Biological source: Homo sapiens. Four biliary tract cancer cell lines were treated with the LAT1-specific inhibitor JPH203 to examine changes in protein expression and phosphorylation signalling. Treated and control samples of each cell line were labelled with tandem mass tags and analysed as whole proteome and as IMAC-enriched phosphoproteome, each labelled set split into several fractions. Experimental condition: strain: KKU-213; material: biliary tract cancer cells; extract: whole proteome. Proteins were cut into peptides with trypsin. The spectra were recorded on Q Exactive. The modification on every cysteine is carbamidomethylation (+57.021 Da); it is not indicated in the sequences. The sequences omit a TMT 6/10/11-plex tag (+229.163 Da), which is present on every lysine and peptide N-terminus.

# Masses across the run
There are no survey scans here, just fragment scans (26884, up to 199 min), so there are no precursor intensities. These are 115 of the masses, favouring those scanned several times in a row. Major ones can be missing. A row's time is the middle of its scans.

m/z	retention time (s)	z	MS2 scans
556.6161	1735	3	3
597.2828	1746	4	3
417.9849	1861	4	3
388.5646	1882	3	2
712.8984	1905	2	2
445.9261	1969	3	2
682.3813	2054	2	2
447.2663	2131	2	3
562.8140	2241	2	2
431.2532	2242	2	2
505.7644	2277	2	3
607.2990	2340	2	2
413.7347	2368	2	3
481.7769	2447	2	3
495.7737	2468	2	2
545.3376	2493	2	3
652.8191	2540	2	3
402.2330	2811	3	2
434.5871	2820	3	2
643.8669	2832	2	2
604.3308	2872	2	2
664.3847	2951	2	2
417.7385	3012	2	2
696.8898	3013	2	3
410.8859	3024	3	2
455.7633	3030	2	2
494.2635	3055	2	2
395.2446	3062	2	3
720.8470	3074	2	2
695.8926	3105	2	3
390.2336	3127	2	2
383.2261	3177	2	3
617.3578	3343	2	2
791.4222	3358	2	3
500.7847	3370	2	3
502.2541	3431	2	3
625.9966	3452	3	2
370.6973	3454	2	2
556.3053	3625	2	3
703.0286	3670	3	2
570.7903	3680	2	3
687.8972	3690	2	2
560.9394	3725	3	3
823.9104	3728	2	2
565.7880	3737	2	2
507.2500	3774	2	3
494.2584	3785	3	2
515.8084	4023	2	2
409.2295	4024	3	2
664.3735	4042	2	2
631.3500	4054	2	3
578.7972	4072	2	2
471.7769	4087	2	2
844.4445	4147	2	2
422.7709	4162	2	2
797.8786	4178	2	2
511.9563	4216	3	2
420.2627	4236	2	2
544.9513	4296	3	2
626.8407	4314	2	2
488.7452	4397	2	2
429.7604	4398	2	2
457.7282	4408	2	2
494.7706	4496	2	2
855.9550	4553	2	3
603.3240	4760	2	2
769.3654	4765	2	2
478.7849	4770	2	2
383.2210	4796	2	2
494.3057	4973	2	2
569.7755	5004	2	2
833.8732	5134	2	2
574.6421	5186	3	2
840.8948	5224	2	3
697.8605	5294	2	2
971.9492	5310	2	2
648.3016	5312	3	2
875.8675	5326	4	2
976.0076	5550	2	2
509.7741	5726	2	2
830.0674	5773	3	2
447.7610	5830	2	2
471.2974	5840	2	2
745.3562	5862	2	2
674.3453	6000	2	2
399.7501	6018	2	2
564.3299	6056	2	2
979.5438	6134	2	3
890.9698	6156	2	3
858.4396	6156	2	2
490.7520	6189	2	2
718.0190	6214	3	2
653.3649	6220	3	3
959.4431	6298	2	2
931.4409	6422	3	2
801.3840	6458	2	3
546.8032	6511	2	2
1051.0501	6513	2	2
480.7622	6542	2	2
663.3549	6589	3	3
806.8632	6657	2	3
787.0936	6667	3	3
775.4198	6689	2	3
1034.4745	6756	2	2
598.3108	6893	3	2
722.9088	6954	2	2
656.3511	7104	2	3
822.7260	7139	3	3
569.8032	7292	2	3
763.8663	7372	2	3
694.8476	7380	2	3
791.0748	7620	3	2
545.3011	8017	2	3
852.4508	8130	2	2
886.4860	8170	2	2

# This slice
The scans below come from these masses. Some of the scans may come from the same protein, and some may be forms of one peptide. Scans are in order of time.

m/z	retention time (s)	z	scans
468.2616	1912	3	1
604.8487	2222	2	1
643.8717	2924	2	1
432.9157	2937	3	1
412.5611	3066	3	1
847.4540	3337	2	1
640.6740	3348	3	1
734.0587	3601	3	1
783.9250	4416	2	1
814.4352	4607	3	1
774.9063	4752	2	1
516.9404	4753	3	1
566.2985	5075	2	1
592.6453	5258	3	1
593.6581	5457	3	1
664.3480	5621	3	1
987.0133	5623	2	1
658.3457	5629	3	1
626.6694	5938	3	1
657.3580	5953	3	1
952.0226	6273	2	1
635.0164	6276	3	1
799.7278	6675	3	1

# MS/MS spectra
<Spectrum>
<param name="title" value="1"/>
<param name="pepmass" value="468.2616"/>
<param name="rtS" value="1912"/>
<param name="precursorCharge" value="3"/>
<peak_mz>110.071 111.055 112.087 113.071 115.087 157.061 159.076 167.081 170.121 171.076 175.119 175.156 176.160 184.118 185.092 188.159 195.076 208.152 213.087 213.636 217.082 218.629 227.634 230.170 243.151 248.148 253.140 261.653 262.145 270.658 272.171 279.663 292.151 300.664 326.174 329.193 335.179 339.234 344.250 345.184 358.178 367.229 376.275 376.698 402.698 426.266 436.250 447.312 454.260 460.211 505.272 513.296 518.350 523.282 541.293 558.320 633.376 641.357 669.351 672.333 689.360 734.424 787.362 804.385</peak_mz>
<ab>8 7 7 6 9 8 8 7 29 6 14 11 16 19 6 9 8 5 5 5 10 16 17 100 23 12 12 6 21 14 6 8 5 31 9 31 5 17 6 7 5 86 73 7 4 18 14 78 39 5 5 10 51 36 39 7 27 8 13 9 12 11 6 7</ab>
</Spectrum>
Interpretation: HSSQTDAAK
Confidence: firm, 99%
Also possible: n/a
Annotated peaks: imm H 110.071 | b1++ 184.118 | int TD 217.082 | b2-H2O++ 218.629 | b2++ 227.634 | tag ion 230.170 | b3-H2O++ 262.145 | b4-H2O++ 326.174 | b4++ 335.179 | a1 339.234 | b1 367.229 | y1 376.275 | b5-H2O++ 376.698 | a2 426.266 | b2-H2O 436.250 | y2 447.312 | b2 454.260 | a3 513.296 | y3 518.350 | b3-H2O 523.282 | b3 541.293 | y4 633.376 | a4 641.357 | b4 669.351 | y5 734.424

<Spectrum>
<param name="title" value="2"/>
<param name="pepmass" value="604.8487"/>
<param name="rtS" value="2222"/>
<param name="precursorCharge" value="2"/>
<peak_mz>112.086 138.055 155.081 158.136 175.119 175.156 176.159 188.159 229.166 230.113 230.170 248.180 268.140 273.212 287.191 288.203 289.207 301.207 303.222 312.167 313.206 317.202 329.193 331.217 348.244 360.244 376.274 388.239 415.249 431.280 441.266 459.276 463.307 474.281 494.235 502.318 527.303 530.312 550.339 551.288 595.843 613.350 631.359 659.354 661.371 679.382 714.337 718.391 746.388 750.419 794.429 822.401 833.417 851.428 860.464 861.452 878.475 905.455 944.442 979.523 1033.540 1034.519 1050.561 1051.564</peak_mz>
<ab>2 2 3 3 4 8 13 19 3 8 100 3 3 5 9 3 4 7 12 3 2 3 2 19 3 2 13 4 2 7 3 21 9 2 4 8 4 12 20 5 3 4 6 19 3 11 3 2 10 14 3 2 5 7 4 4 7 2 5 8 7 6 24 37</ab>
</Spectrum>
Interpretation: TQAESSK
Confidence: firm, 99%
Also possible: n/a
Annotated peaks: tag ion 230.170 | a1 303.222 | b1 331.217 | y1 376.274 | a2 431.280 | b2-H2O 441.266 | b2 459.276 | y2 463.307 | a3 502.318 | b3 530.312 | y3 550.339 | precursor-H2O++ 595.843 | a4 631.359 | b4 659.354 | y4-H2O 661.371 | y4 679.382 | a5 718.391 | b5 746.388 | y5 750.419 | b6 833.417 | y6-H2O 860.464 | y6-NH3 861.452 | y6 878.475

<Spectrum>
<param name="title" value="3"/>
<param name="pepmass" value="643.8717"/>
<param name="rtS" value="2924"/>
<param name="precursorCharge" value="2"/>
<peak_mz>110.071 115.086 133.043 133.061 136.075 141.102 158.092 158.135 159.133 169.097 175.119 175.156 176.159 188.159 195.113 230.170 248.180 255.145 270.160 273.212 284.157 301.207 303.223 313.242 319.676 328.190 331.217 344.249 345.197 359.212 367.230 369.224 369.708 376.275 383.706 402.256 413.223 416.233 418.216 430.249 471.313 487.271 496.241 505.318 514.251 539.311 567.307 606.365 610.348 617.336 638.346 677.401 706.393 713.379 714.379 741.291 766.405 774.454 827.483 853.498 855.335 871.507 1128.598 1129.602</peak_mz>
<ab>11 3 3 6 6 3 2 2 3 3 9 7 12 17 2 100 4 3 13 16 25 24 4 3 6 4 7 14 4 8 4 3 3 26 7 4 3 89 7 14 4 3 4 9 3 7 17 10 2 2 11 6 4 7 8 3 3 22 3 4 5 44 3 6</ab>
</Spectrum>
Interpretation: ADPPATEK
Confidence: firm, 99%
Also possible: n/a
Annotated peaks: tag ion 230.170 | a1 273.212 | b1 301.207 | y1 376.275 | b2 416.233 | int PPATE 496.241 | y2 505.318 | y3 606.365 | y4 677.401 | y5 774.454 | y6-H2O 853.498 | y6 871.507

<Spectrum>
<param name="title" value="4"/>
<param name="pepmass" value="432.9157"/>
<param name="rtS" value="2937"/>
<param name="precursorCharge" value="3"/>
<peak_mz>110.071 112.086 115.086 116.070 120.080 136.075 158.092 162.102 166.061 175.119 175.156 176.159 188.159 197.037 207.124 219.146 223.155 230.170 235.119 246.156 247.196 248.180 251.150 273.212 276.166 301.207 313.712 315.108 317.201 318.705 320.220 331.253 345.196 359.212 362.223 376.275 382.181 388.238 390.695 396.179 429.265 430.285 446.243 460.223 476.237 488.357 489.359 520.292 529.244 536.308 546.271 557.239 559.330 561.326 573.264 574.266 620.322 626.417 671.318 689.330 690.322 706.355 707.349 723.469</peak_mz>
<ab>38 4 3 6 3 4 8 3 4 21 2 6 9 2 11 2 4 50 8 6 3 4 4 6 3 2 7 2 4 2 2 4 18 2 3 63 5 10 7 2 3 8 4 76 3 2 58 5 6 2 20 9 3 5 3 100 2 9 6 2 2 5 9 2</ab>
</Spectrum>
Interpretation: DDNPHLK
Confidence: firm, 99%
Also possible: n/a
Annotated peaks: imm H 110.071 | int PH-CO 207.124 | int HL-CO 223.155 | tag ion 230.170 | int PH 235.119 | int HL 251.150 | y3++ 313.712 | a1 317.201 | b1 345.196 | y1 376.275 | b5-NH3++ 396.179 | b2 460.223 | y2 489.359 | a3 546.271 | b3-NH3 557.239 | b3 574.266 | y3 626.417 | b4 671.318 | y4 723.469

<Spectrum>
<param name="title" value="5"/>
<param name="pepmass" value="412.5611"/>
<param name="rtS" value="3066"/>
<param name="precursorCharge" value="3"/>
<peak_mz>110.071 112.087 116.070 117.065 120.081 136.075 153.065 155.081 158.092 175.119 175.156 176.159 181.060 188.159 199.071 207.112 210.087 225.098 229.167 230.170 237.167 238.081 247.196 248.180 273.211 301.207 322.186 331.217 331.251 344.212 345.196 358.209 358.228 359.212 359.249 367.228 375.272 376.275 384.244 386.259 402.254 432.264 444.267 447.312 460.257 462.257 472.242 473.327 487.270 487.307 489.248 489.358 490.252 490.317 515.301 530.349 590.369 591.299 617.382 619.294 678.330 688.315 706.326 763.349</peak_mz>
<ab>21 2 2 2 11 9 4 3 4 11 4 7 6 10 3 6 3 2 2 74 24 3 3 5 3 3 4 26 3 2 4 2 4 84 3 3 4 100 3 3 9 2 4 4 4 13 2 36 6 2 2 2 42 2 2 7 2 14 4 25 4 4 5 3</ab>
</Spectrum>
Interpretation: EMESGPK
Confidence: firm, 99%
Also possible: n/a
Annotated peaks: int GP 155.081 | tag ion 230.170 | y2++ 237.167 | a1 331.217 | b1 359.212 | y1-NH3 359.249 | y1 376.275 | a2 462.257 | b2-H2O 472.242 | y2 473.327 | b2 490.252 | y3 530.349 | a3 591.299 | y4 617.382 | b3 619.294 | a4 678.330 | b4-H2O 688.315 | b4 706.326 | b5 763.349

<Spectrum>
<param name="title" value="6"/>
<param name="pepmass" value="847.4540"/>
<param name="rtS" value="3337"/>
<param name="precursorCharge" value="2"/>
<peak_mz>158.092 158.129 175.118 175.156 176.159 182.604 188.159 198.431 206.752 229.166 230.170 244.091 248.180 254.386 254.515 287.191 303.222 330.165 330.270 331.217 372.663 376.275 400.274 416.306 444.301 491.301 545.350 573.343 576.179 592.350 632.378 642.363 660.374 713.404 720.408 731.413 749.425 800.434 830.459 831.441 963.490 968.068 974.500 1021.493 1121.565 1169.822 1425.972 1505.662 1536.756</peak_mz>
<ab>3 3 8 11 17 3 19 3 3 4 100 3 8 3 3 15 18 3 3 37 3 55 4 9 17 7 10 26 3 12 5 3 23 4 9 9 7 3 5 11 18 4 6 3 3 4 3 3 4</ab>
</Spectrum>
Interpretation: TIESAN[Deamidated]QQTDK
Confidence: good, 95%
Also possible: TIESANQ[Deamidated]QTDK (speculative, 5%)
Too few site-determining ions to place the modification firmly.
Annotated peaks (first sequence): tag ion 230.170 | int N[Deamidated]Q 244.091 | a1 303.222 | int IES 330.165 | b1 331.217 | y1 376.275 | a2 416.306 | b2 444.301 | y2 491.301 | a3 545.350 | b3 573.343 | y3 592.350 | a4 632.378 | b4-H2O 642.363 | b4 660.374 | b5-H2O 713.404 | y4 720.408 | b5 731.413 | y5-H2O 830.459 | y5-NH3 831.441 | y6 963.490 | b7 974.500 | y8 1121.565

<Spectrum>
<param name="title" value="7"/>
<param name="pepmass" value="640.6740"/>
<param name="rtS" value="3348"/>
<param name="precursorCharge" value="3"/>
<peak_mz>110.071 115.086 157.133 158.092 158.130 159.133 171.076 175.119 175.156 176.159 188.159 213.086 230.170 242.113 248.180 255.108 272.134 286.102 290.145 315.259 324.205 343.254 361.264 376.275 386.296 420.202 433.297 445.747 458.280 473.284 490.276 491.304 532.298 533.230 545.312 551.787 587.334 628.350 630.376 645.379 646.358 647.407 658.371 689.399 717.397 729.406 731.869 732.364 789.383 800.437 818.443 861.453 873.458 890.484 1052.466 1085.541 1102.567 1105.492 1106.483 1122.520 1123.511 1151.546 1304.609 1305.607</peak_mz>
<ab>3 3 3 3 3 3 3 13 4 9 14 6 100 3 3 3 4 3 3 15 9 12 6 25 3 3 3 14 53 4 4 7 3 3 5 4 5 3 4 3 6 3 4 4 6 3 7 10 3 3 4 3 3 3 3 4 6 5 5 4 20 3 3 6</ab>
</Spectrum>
Interpretation: IN[Deamidated]STATPDQDRDK
Confidence: firm, 99%
Also possible: n/a
Annotated peaks: int PD 213.086 | tag ion 230.170 | int DR 272.134 | a1 315.259 | y3++ 324.205 | b1 343.254 | y1 376.275 | y5++ 445.747 | b2 458.280 | y2 491.304 | b3 545.312 | y7++ 551.787 | b4-H2O 628.350 | y3-NH3 630.376 | b4 646.358 | y3 647.407 | a5 689.399 | b5 717.397 | y11++ 731.869 | y11++ iso1 732.364 | y12++ 789.383 | b6-H2O 800.437 | b6 818.443 | y5-NH3 873.458 | y5 890.484 | y7-NH3 1085.541 | y7 1102.567

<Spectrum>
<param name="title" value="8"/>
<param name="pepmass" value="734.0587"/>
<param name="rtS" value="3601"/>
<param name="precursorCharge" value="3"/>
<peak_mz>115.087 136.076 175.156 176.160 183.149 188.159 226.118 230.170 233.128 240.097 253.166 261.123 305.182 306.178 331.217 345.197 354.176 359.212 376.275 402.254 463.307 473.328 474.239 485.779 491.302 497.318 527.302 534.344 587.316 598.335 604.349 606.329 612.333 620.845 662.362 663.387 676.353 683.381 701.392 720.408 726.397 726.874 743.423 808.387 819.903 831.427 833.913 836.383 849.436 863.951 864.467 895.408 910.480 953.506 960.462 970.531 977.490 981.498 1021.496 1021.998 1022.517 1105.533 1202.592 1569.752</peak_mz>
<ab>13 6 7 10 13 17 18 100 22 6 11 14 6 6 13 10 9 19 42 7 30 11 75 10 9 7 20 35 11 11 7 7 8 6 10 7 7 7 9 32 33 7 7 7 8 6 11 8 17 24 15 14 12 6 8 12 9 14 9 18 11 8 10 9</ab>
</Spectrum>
Interpretation: EDLRPSAPQQEGEASK
Confidence: firm, 99%
Also possible: n/a
Annotated peaks: int PQ 226.118 | tag ion 230.170 | a1 331.217 | int PQQ 354.176 | b1 359.212 | y1 376.275 | y2 463.307 | b2 474.239 | y3 534.344 | b9++ 612.333 | y4 663.387 | y5 720.408 | b4-NH3 726.397 | b4 743.423 | b13++ 833.913 | b6-NH3 910.480

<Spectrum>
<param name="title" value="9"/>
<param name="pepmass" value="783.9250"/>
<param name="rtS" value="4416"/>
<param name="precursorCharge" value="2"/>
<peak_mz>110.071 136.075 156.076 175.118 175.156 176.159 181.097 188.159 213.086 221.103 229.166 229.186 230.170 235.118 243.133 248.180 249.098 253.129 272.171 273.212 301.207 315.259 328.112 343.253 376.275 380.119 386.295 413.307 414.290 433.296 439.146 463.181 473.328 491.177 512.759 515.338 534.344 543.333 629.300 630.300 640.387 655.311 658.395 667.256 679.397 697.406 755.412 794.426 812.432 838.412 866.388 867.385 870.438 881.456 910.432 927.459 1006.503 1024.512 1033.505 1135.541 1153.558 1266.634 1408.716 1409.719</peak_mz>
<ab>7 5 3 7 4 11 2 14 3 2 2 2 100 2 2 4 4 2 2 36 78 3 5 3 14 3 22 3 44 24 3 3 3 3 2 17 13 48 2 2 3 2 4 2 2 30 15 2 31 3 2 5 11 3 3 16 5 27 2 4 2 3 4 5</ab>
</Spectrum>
Interpretation: AIEPN[Deamidated]DYTGK
Confidence: firm, 99%
Also possible: n/a
Annotated peaks: imm Y 136.075 | int PN[Deamidated] 213.086 | tag ion 230.170 | int IE 243.133 | a1 273.212 | b1 301.207 | int PN[Deamidated]D 328.112 | y1 376.275 | a2 386.295 | b2 414.290 | y2 433.296 | int PN[Deamidated]DY 491.177 | y7++ 512.759 | a3 515.338 | y3 534.344 | b3 543.333 | b4 640.387 | y4-H2O 679.397 | y4 697.406 | b5 755.412 | y5-H2O 794.426 | y5 812.432 | b6 870.438 | y6-NH3 910.432 | y6 927.459 | y7-H2O 1006.503 | y7 1024.512 | b7 1033.505 | y8-H2O 1135.541 | y8 1153.558 | y9 1266.634

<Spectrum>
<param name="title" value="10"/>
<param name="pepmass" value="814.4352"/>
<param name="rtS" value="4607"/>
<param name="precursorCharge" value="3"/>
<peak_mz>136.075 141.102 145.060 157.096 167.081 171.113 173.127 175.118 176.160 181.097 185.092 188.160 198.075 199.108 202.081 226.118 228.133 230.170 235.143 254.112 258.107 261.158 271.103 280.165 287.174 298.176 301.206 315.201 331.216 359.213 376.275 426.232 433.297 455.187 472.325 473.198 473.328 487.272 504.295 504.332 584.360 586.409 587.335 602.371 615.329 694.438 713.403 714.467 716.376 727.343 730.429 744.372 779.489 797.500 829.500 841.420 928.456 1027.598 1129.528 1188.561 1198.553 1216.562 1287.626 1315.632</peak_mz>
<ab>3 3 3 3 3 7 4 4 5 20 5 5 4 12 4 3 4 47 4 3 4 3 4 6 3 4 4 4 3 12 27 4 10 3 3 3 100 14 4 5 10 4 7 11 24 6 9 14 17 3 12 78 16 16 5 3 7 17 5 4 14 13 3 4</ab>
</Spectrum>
Interpretation: EQQEPSSGGSVVPTVQEPK
Confidence: firm, 99%
Also possible: n/a
Annotated peaks: int SG 145.060 | int PS-CO 157.096 | int PS-H2O 167.081 | int PT-CO 171.113 | int PT-H2O 181.097 | int PS 185.092 | int PT 199.108 | int SGG 202.081 | int VQ 228.133 | tag ion 230.170 | int QE 258.107 | int VPT-H2O 280.165 | int VPT 298.176 | a1 331.216 | b1 359.213 | y1 376.275 | int PTVQ 426.232 | int PSSGGS 473.198 | y2 473.328 | b2 487.272 | y3-H2O 584.360 | a3 587.335 | y3 602.371 | b3 615.329 | y4-NH3 713.403 | a4 716.376 | b4-NH3 727.343 | y4 730.429 | b4 744.372 | y5 829.500 | b5 841.420 | b6 928.456 | y7 1027.598 | b9 1129.528 | a10 1188.561 | b10-H2O 1198.553 | b10 1216.562 | b11 1315.632

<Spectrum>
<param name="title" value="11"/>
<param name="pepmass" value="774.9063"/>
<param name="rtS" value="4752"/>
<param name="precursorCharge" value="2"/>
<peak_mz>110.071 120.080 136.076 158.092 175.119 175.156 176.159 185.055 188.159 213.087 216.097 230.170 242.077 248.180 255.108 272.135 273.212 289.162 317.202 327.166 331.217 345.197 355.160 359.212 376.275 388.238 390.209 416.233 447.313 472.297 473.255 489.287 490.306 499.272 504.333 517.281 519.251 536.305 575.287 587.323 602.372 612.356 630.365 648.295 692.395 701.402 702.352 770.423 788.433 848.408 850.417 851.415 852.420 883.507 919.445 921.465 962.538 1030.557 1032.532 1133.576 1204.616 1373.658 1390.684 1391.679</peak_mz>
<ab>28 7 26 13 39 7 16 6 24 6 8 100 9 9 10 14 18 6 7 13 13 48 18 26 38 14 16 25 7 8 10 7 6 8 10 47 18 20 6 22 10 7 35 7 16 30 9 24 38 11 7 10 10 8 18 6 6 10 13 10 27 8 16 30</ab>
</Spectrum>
Interpretation: DATIASLEETNR
Confidence: firm, 99%
Also possible: n/a
Annotated peaks: y1-NH3 158.092 | y1 175.119 | int TN 216.097 | tag ion 230.170 | y2-NH3 272.135 | y2 289.162 | a1 317.202 | b1 345.197 | a2 388.238 | y3 390.209 | b2 416.233 | a3 489.287 | b3-H2O 499.272 | b3 517.281 | y4 519.251 | a4 602.372 | b4-H2O 612.356 | b4 630.365 | y5 648.295 | b5 701.402 | b6-H2O 770.423 | b6 788.433 | y7 848.408 | b7-H2O 883.507 | y8 919.445 | b8 1030.557 | y9 1032.532 | y10 1133.576 | y11 1204.616

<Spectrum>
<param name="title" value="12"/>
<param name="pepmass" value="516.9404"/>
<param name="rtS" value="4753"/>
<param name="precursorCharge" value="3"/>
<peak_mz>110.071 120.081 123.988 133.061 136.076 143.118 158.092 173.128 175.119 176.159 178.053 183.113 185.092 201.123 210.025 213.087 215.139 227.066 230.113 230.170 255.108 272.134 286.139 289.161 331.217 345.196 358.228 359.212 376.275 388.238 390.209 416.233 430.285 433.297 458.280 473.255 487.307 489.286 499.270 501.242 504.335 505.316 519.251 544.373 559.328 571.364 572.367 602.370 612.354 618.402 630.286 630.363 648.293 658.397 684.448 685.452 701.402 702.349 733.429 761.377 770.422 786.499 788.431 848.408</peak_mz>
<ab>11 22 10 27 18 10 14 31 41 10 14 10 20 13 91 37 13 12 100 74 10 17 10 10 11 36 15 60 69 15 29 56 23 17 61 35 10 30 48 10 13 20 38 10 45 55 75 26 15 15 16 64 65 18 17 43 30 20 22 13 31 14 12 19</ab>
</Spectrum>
The same neutral mass as scan 11, at another charge and at about the same time. Shared peaks include scan 11's b5, b6, y1, y2, y3, y4, y5 and y7.
Interpretation: DATIASLEETNR
Confidence: firm, 99%
Also possible: n/a
Annotated peaks: y1-NH3 158.092 | y1 175.119 | tag ion 230.170 | y2-NH3 272.134 | y2 289.161 | b1 345.196 | a2 388.238 | y3 390.209 | b2 416.233 | a3 489.286 | b3-H2O 499.270 | y4-H2O 501.242 | y4 519.251 | a4 602.370 | b4-H2O 612.354 | y5-H2O 630.286 | b4 630.363 | y5 648.293 | b5 701.402 | y6 761.377 | b6-H2O 770.422 | b6 788.431 | y7 848.408

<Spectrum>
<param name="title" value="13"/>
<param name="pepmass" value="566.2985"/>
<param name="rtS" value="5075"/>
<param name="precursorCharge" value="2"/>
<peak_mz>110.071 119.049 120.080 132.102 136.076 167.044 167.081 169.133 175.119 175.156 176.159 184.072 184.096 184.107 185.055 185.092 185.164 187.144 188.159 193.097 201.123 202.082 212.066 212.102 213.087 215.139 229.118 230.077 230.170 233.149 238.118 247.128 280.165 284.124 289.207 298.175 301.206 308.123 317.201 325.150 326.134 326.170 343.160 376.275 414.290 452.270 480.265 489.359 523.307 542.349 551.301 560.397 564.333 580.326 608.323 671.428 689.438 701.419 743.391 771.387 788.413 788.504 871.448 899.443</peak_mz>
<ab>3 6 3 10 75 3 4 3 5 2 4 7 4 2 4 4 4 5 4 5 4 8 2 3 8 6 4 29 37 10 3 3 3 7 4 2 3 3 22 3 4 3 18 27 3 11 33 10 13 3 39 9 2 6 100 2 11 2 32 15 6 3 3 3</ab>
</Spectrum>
Interpretation: SYAGYQTL
Confidence: firm, 99%
Also possible: n/a
Annotated peaks: y1 132.102 | imm Y 136.076 | y2-H2O 215.139 | tag ion 230.170 | y2 233.149 | a1 289.207 | b1 317.201 | a2 452.270 | b2 480.265 | a3 523.307 | b3 551.301 | a4 580.326 | b4 608.323 | a5 743.391 | b5 771.387 | a6 871.448 | b6 899.443

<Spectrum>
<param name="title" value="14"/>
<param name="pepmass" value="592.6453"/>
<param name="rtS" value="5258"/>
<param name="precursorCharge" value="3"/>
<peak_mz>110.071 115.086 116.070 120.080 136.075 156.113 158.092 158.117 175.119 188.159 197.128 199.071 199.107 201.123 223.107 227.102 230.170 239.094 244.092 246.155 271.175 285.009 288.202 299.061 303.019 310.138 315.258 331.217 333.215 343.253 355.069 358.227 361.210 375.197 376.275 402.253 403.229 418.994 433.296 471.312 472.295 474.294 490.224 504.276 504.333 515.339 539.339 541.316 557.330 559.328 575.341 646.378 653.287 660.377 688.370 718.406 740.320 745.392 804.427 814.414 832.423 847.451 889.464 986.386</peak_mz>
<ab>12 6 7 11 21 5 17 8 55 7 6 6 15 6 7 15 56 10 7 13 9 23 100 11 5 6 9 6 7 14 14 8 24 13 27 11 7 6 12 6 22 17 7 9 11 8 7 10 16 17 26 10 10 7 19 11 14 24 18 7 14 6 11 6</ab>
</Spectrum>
Interpretation: LESEGSPETLTN[Deamidated]LR
Confidence: firm, 99%
Also possible: n/a
Annotated peaks: y1-NH3 158.092 | y1 175.119 | tag ion 230.170 | y2-NH3 271.175 | y2 288.202 | a1 315.258 | b1 343.253 | y3 403.229 | b2 472.295 | y4 504.276 | b3-H2O 541.316 | b3 559.328 | a4 660.377 | b4 688.370 | y6 718.406 | b5 745.392 | a6 804.427 | b6-H2O 814.414 | b6 832.423 | y7 847.451

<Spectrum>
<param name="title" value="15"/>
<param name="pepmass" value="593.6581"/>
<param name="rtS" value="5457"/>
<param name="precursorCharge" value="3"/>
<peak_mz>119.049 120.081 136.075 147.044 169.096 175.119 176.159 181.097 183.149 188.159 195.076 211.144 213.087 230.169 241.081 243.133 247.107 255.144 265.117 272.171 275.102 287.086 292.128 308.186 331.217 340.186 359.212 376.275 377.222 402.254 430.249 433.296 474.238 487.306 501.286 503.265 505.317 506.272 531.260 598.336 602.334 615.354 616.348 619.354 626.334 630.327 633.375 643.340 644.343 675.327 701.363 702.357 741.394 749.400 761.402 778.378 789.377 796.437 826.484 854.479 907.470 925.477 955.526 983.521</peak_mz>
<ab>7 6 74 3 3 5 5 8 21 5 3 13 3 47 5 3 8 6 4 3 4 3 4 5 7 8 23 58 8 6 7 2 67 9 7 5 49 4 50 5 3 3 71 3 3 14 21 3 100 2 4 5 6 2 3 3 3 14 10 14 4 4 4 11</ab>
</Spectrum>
Interpretation: EN[Deamidated]GLPLEYQEK
Confidence: firm, 99%
Also possible: n/a
Annotated peaks: imm Y 136.075 | int LP-CO 183.149 | int LP 211.144 | tag ion 230.169 | int LE 243.133 | int YQ 292.128 | y3-H2O++ 308.186 | a1 331.217 | int PLE 340.186 | b1 359.212 | y1 376.275 | b2 474.238 | y2-H2O 487.306 | a3 503.265 | y2 505.317 | b3 531.260 | y3-NH3 616.348 | b4-H2O 626.334 | y3 633.375 | b4 644.343 | b5 741.394 | y4 796.437 | a6 826.484 | b6 854.479 | y5-H2O 907.470 | y5 925.477 | a7 955.526 | b7 983.521

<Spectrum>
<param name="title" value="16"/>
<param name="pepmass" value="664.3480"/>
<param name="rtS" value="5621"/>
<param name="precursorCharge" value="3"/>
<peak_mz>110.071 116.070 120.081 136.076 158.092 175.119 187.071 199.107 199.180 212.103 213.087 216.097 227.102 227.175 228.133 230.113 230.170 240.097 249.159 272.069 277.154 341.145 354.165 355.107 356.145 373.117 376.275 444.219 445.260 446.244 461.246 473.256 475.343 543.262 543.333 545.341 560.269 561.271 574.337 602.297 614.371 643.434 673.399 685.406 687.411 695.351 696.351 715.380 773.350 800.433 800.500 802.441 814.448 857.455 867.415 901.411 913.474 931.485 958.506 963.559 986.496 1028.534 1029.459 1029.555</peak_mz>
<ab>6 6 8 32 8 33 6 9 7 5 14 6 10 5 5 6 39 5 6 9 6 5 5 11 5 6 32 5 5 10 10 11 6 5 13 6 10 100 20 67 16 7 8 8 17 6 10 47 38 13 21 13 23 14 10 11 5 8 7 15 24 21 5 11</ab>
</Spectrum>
Interpretation: NEEIVM[Oxidation]PEEQTGLVR at M+2
Confidence: firm, 99%
Also possible: n/a
Annotated peaks: y1-NH3 158.092 | y1 175.119 | tag ion 230.170 | int PEE 356.145 | a2 445.260 | b2 473.256 | y5 545.341 | b3 602.297 | y6 673.399 | b4 715.380 | y7 802.441 | b5 814.448 | y8-H2O 913.474 | y8 931.485 | y9 1028.534

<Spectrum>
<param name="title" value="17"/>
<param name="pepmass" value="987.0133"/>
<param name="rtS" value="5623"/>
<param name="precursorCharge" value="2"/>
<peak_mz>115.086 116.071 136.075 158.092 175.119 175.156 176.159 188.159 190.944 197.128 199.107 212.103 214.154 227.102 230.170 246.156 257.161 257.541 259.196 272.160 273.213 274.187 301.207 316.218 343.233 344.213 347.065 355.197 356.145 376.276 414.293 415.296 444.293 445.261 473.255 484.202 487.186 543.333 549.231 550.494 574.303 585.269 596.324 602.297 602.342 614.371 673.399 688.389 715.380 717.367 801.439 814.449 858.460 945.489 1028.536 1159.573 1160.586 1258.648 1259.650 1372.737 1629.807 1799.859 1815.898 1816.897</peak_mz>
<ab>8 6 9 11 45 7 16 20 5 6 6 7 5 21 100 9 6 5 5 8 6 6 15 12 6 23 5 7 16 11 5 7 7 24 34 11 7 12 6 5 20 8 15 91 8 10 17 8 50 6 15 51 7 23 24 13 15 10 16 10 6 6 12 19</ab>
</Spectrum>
Interpretation: NEEIVMPEEQTGLVR
Confidence: firm, 99%
Also possible: n/a
Annotated peaks: y1-NH3 158.092 | y1 175.119 | int PE-CO 199.107 | int PE 227.102 | tag ion 230.170 | y2-NH3 257.161 | int TGL 272.160 | y2 274.187 | a1 316.218 | b1 344.213 | int PEE 356.145 | y4 444.293 | a2 445.261 | b2 473.255 | int PEEQ 484.202 | int MPEE 487.186 | a3 574.303 | b3-NH3 585.269 | b3 602.297 | y6 673.399 | b4 715.380 | b5 814.449 | b6 945.489 | y9 1028.536 | y10 1159.573 | y10 iso1 1160.586 | y11 1258.648 | y14 1629.807

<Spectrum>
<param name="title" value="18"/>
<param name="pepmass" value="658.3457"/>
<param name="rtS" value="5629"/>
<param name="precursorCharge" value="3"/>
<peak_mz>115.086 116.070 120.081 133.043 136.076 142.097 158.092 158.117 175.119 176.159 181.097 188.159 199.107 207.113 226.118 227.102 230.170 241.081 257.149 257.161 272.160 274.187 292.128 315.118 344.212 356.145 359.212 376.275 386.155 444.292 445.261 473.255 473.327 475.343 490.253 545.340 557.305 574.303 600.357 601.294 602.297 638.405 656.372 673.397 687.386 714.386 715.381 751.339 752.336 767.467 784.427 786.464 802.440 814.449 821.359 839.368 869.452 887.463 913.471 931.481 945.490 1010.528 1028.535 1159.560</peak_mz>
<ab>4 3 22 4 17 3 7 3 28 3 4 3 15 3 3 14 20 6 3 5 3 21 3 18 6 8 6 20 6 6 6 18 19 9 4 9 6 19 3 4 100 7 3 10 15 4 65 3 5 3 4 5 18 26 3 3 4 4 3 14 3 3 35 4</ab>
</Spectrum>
Same neutral mass as scan 17, at another charge and at about the same time. Recurring here: that scan's b4, b5, b6, y1, y2, y4, y6 and y9.
Interpretation: NEEIVMPEEQTGLVR
Confidence: firm, 99%
Also possible: n/a
Annotated peaks: y1-NH3 158.092 | y1 175.119 | int PE-CO 199.107 | int PE 227.102 | tag ion 230.170 | y2-NH3 257.161 | int TGL 272.160 | y2 274.187 | b1 344.212 | int PEE 356.145 | y4 444.292 | a2 445.261 | b2 473.255 | y5 545.340 | a3 574.303 | b3 602.297 | y6-NH3 656.372 | y6 673.397 | a4 687.386 | b4 715.381 | y7-H2O 784.427 | y7 802.440 | b5 814.449 | y8-H2O 913.471 | y8 931.481 | b6 945.490 | y9-H2O 1010.528 | y9 1028.535

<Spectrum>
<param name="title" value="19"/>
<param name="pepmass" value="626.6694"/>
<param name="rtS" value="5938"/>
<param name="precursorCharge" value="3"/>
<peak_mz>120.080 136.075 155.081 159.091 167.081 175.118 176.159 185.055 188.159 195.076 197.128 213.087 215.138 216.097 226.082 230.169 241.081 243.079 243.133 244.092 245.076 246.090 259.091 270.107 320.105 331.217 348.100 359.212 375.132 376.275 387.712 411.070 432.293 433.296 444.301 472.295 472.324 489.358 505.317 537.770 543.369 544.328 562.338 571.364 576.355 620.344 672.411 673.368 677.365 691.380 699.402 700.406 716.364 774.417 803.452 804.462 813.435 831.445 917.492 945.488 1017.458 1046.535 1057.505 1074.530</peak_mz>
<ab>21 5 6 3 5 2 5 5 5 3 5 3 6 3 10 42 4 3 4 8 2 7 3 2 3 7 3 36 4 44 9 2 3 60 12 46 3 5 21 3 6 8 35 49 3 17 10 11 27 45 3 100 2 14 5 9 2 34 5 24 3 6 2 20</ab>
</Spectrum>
Interpretation: EIVEMNEIEEGK
Confidence: firm, 99%
Also possible: n/a
Annotated peaks: int EI-CO 215.138 | int NE-CO 216.097 | int NE-H2O 226.082 | tag ion 230.169 | int EE-H2O 241.081 | int EI 243.133 | int NE 244.092 | int MN 246.090 | int EE 259.091 | a1 331.217 | b1 359.212 | int EMN 375.132 | y1 376.275 | y2 433.296 | a2 444.301 | b2 472.295 | a3 543.369 | y3-H2O 544.328 | y3 562.338 | b3 571.364 | a4 672.411 | y4-H2O 673.368 | y4 691.380 | b4 700.406 | a5 803.452 | y5 804.462 | b5-H2O 813.435 | b5 831.445 | a6 917.492 | b6 945.488 | a7 1046.535 | b7-NH3 1057.505 | b7 1074.530

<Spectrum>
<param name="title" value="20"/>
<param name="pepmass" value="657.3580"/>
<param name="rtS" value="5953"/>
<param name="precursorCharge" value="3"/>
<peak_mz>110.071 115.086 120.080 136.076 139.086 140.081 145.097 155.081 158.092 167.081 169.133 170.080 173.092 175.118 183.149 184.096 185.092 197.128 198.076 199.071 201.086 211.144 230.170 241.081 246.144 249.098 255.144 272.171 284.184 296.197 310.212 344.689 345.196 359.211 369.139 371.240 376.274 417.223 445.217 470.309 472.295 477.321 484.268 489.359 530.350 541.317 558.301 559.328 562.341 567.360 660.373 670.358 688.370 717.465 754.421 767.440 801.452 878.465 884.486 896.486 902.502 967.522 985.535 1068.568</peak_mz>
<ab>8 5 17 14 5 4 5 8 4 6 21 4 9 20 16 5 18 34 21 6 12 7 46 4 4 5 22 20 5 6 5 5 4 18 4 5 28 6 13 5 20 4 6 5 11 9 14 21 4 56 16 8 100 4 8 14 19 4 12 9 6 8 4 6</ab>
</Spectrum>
Interpretation: ELSEITTAEAEPVVPR
Confidence: firm, 99%
Also possible: n/a
Annotated peaks: int TA-CO 145.097 | int TA-H2O 155.081 | y1-NH3 158.092 | int PV-CO 169.133 | int TA 173.092 | y1 175.118 | int PV 197.128 | int AE 201.086 | tag ion 230.170 | y2-NH3 255.144 | y2 272.171 | y5++ 284.184 | int PVV 296.197 | b1 359.211 | y3 371.240 | y4 470.309 | b2 472.295 | y9++ 484.268 | b3-H2O 541.317 | b3 559.328 | y5 567.360 | a4 660.373 | b4-H2O 670.358 | b4 688.370 | y7 767.440 | b5 801.452 | y8-H2O 878.465 | b6-H2O 884.486 | y8 896.486 | b6 902.502 | y9 967.522 | b7-H2O 985.535 | y10 1068.568

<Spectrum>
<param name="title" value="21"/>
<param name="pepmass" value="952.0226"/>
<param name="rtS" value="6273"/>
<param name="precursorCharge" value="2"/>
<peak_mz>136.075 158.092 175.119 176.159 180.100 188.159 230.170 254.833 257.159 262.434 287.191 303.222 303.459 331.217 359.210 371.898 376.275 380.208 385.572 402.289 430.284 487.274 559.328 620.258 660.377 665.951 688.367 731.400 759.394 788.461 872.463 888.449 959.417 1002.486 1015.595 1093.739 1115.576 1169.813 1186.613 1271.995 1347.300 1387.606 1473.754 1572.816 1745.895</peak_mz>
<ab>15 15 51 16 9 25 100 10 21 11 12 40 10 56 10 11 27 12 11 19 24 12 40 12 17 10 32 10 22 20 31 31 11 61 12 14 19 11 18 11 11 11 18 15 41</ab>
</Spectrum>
Interpretation: TVEEAENIAVTSGVVR
Confidence: firm, 99%
Also possible: n/a
Annotated peaks: y1-NH3 158.092 | y1 175.119 | tag ion 230.170 | y2-NH3 257.159 | a1 303.222 | b1 331.217 | a2 402.289 | b2 430.284 | b3 559.328 | a4 660.377 | b4 688.367 | y8 788.461 | b6 888.449 | b7 1002.486 | y10 1015.595 | b8 1115.576 | b9 1186.613 | b12 1473.754 | y15 1572.816

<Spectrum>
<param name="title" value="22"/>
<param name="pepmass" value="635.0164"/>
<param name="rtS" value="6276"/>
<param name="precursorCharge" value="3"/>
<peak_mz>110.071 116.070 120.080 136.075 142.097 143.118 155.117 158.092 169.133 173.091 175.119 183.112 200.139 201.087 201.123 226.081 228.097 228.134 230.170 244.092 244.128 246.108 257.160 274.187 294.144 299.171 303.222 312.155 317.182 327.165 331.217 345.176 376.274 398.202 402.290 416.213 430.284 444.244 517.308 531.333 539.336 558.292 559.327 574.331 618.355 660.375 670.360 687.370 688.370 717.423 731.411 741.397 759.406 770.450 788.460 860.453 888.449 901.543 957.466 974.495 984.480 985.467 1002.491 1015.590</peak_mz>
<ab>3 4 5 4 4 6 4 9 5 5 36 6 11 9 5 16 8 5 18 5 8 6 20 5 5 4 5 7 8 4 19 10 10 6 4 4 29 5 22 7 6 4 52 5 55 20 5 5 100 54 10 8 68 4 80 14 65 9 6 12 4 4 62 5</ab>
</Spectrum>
Same neutral mass as scan 21, at another charge and at about the same time. Shared peaks include that scan's b2, b3, b4, b6, b7, y1, y8 and y10.
Interpretation: TVEEAENIAVTSGVVR
Confidence: firm, 99%
Also possible: n/a
Annotated peaks: y1-NH3 158.092 | int EA-CO 173.091 | y1 175.119 | int VT-H2O 183.112 | int NI-CO 200.139 | int EA 201.087 | int VT 201.123 | int EN-H2O 226.081 | int TSG-H2O 228.097 | int NI 228.134 | tag ion 230.170 | int EN 244.092 | int SGV 244.128 | int TSG 246.108 | y2-NH3 257.160 | y2 274.187 | int NIA 299.171 | a1 303.222 | b1 331.217 | int VTSG 345.176 | a2 402.290 | b2 430.284 | y5 517.308 | a3 531.333 | b3 559.327 | y6 618.355 | a4 660.375 | b4-H2O 670.360 | b4 688.370 | y7 717.423 | a5 731.411 | b5-H2O 741.397 | b5 759.406 | y8-H2O 770.450 | y8 788.460 | a6 860.453 | b6 888.449 | y9 901.543 | a7 974.495 | b7-H2O 984.480 | b7-NH3 985.467 | b7 1002.491 | y10 1015.590

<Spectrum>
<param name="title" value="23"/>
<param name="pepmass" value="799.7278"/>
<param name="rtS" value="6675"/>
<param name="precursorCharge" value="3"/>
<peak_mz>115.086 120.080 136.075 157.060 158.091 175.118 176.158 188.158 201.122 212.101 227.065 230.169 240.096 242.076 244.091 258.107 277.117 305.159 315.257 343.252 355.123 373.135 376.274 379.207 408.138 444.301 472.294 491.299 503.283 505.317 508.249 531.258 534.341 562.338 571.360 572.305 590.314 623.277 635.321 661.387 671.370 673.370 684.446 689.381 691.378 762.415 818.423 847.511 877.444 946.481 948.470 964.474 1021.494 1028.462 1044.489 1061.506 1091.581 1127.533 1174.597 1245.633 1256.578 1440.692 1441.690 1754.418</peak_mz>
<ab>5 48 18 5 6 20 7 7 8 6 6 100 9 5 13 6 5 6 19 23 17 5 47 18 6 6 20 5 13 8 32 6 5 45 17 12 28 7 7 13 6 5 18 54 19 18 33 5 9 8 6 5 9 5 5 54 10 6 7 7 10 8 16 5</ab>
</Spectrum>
Interpretation: LCSVEQDLAMGSDAEGEK
Confidence: firm, 99%
Also possible: n/a
Annotated peaks: tag ion 230.169 | int EQ-H2O 240.096 | int QD 244.091 | int EQ 258.107 | a1 315.257 | b1 343.252 | int EQD-H2O 355.123 | int EQD 373.135 | y1 376.274 | b2 503.283 | y2 505.317 | y3 562.338 | b3-H2O 572.305 | b3 590.314 | a4 661.387 | b4-H2O 671.370 | y4-H2O 673.370 | b4 689.381 | y4 691.378 | y5 762.415 | b5 818.423 | y6 877.444 | b6 946.481 | y7 964.474 | y8 1021.494 | b7-NH3 1044.489 | b7 1061.506 | b8 1174.597 | b9 1245.633

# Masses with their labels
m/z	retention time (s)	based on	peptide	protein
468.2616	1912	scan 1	HSSQTDAAK	HCLS1
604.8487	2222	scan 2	TQAESSK	ROCK2
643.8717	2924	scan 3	ADPPATEK	GRPEL1
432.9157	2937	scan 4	DDNPHLK	GRPEL1
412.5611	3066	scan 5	EMESGPK	HCLS1
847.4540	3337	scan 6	TIESAN[Deamidated]QQTDK (site uncertain)	SRP72
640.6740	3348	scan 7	IN[Deamidated]STATPDQDRDK	SLK
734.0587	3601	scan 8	EDLRPSAPQQEGEASK	SNCG
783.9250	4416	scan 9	AIEPN[Deamidated]DYTGK	GGCT
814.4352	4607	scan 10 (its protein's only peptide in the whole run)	EQQEPSSGGSVVPTVQEPK	TMX3 (rests on one peptide)
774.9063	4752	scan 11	DATIASLEETNR	ROCK2
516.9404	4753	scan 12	DATIASLEETNR	ROCK2
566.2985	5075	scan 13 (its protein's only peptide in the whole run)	SYAGYQTL	LAMP2 (rests on one peptide)
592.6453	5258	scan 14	LESEGSPETLTN[Deamidated]LR	HACD3
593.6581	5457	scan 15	EN[Deamidated]GLPLEYQEK	GGCT
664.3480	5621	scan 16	NEEIVM[Oxidation]PEEQTGLVR at M+2	GBF1
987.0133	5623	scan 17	NEEIVMPEEQTGLVR	GBF1
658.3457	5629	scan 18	NEEIVMPEEQTGLVR	GBF1
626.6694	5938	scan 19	EIVEMNEIEEGK	SLK
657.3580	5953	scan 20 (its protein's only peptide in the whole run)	ELSEITTAEAEPVVPR	TSC1 (rests on one peptide)
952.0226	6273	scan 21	TVEEAENIAVTSGVVR	SNCG
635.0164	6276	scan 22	TVEEAENIAVTSGVVR	SNCG
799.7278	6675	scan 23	LCSVEQDLAMGSDAEGEK	STXBP2

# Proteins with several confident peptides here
- Scans 1 and 5: 2 peptides of Hematopoietic lineage cell-specific protein (HCLS1, P14317). These scans cover residues 72-78 and 110-118 of its 486 residues.
- Scans 2, 11 and 12: 2 peptides of Rho-associated protein kinase 2 (ROCK2, O75116). These scans cover residues 584-590 and 965-976 of its 1388 residues.
- Scans 3 and 4: 2 peptides of GrpE protein homolog 1, mitochondrial (GRPEL1, Q9HAV7). These scans cover residues 51-58 and 132-138 of its 217 residues.
- Scans 7 and 19: 2 peptides of STE20-like serine/threonine-protein kinase (SLK, Q9H2G2). These scans cover residues 604-615 and 1092-1104 of its 1235 residues.
- Scans 8, 21 and 22: 2 peptides of Gamma-synuclein (SNCG, O76070). These scans cover residues 81-96 and 98-113 of its 127 residues.
- Scans 9 and 15: 2 peptides of Gamma-glutamylcyclotransferase (GGCT, O75223). These scans cover residues 149-159 and 162-171 of its 188 residues.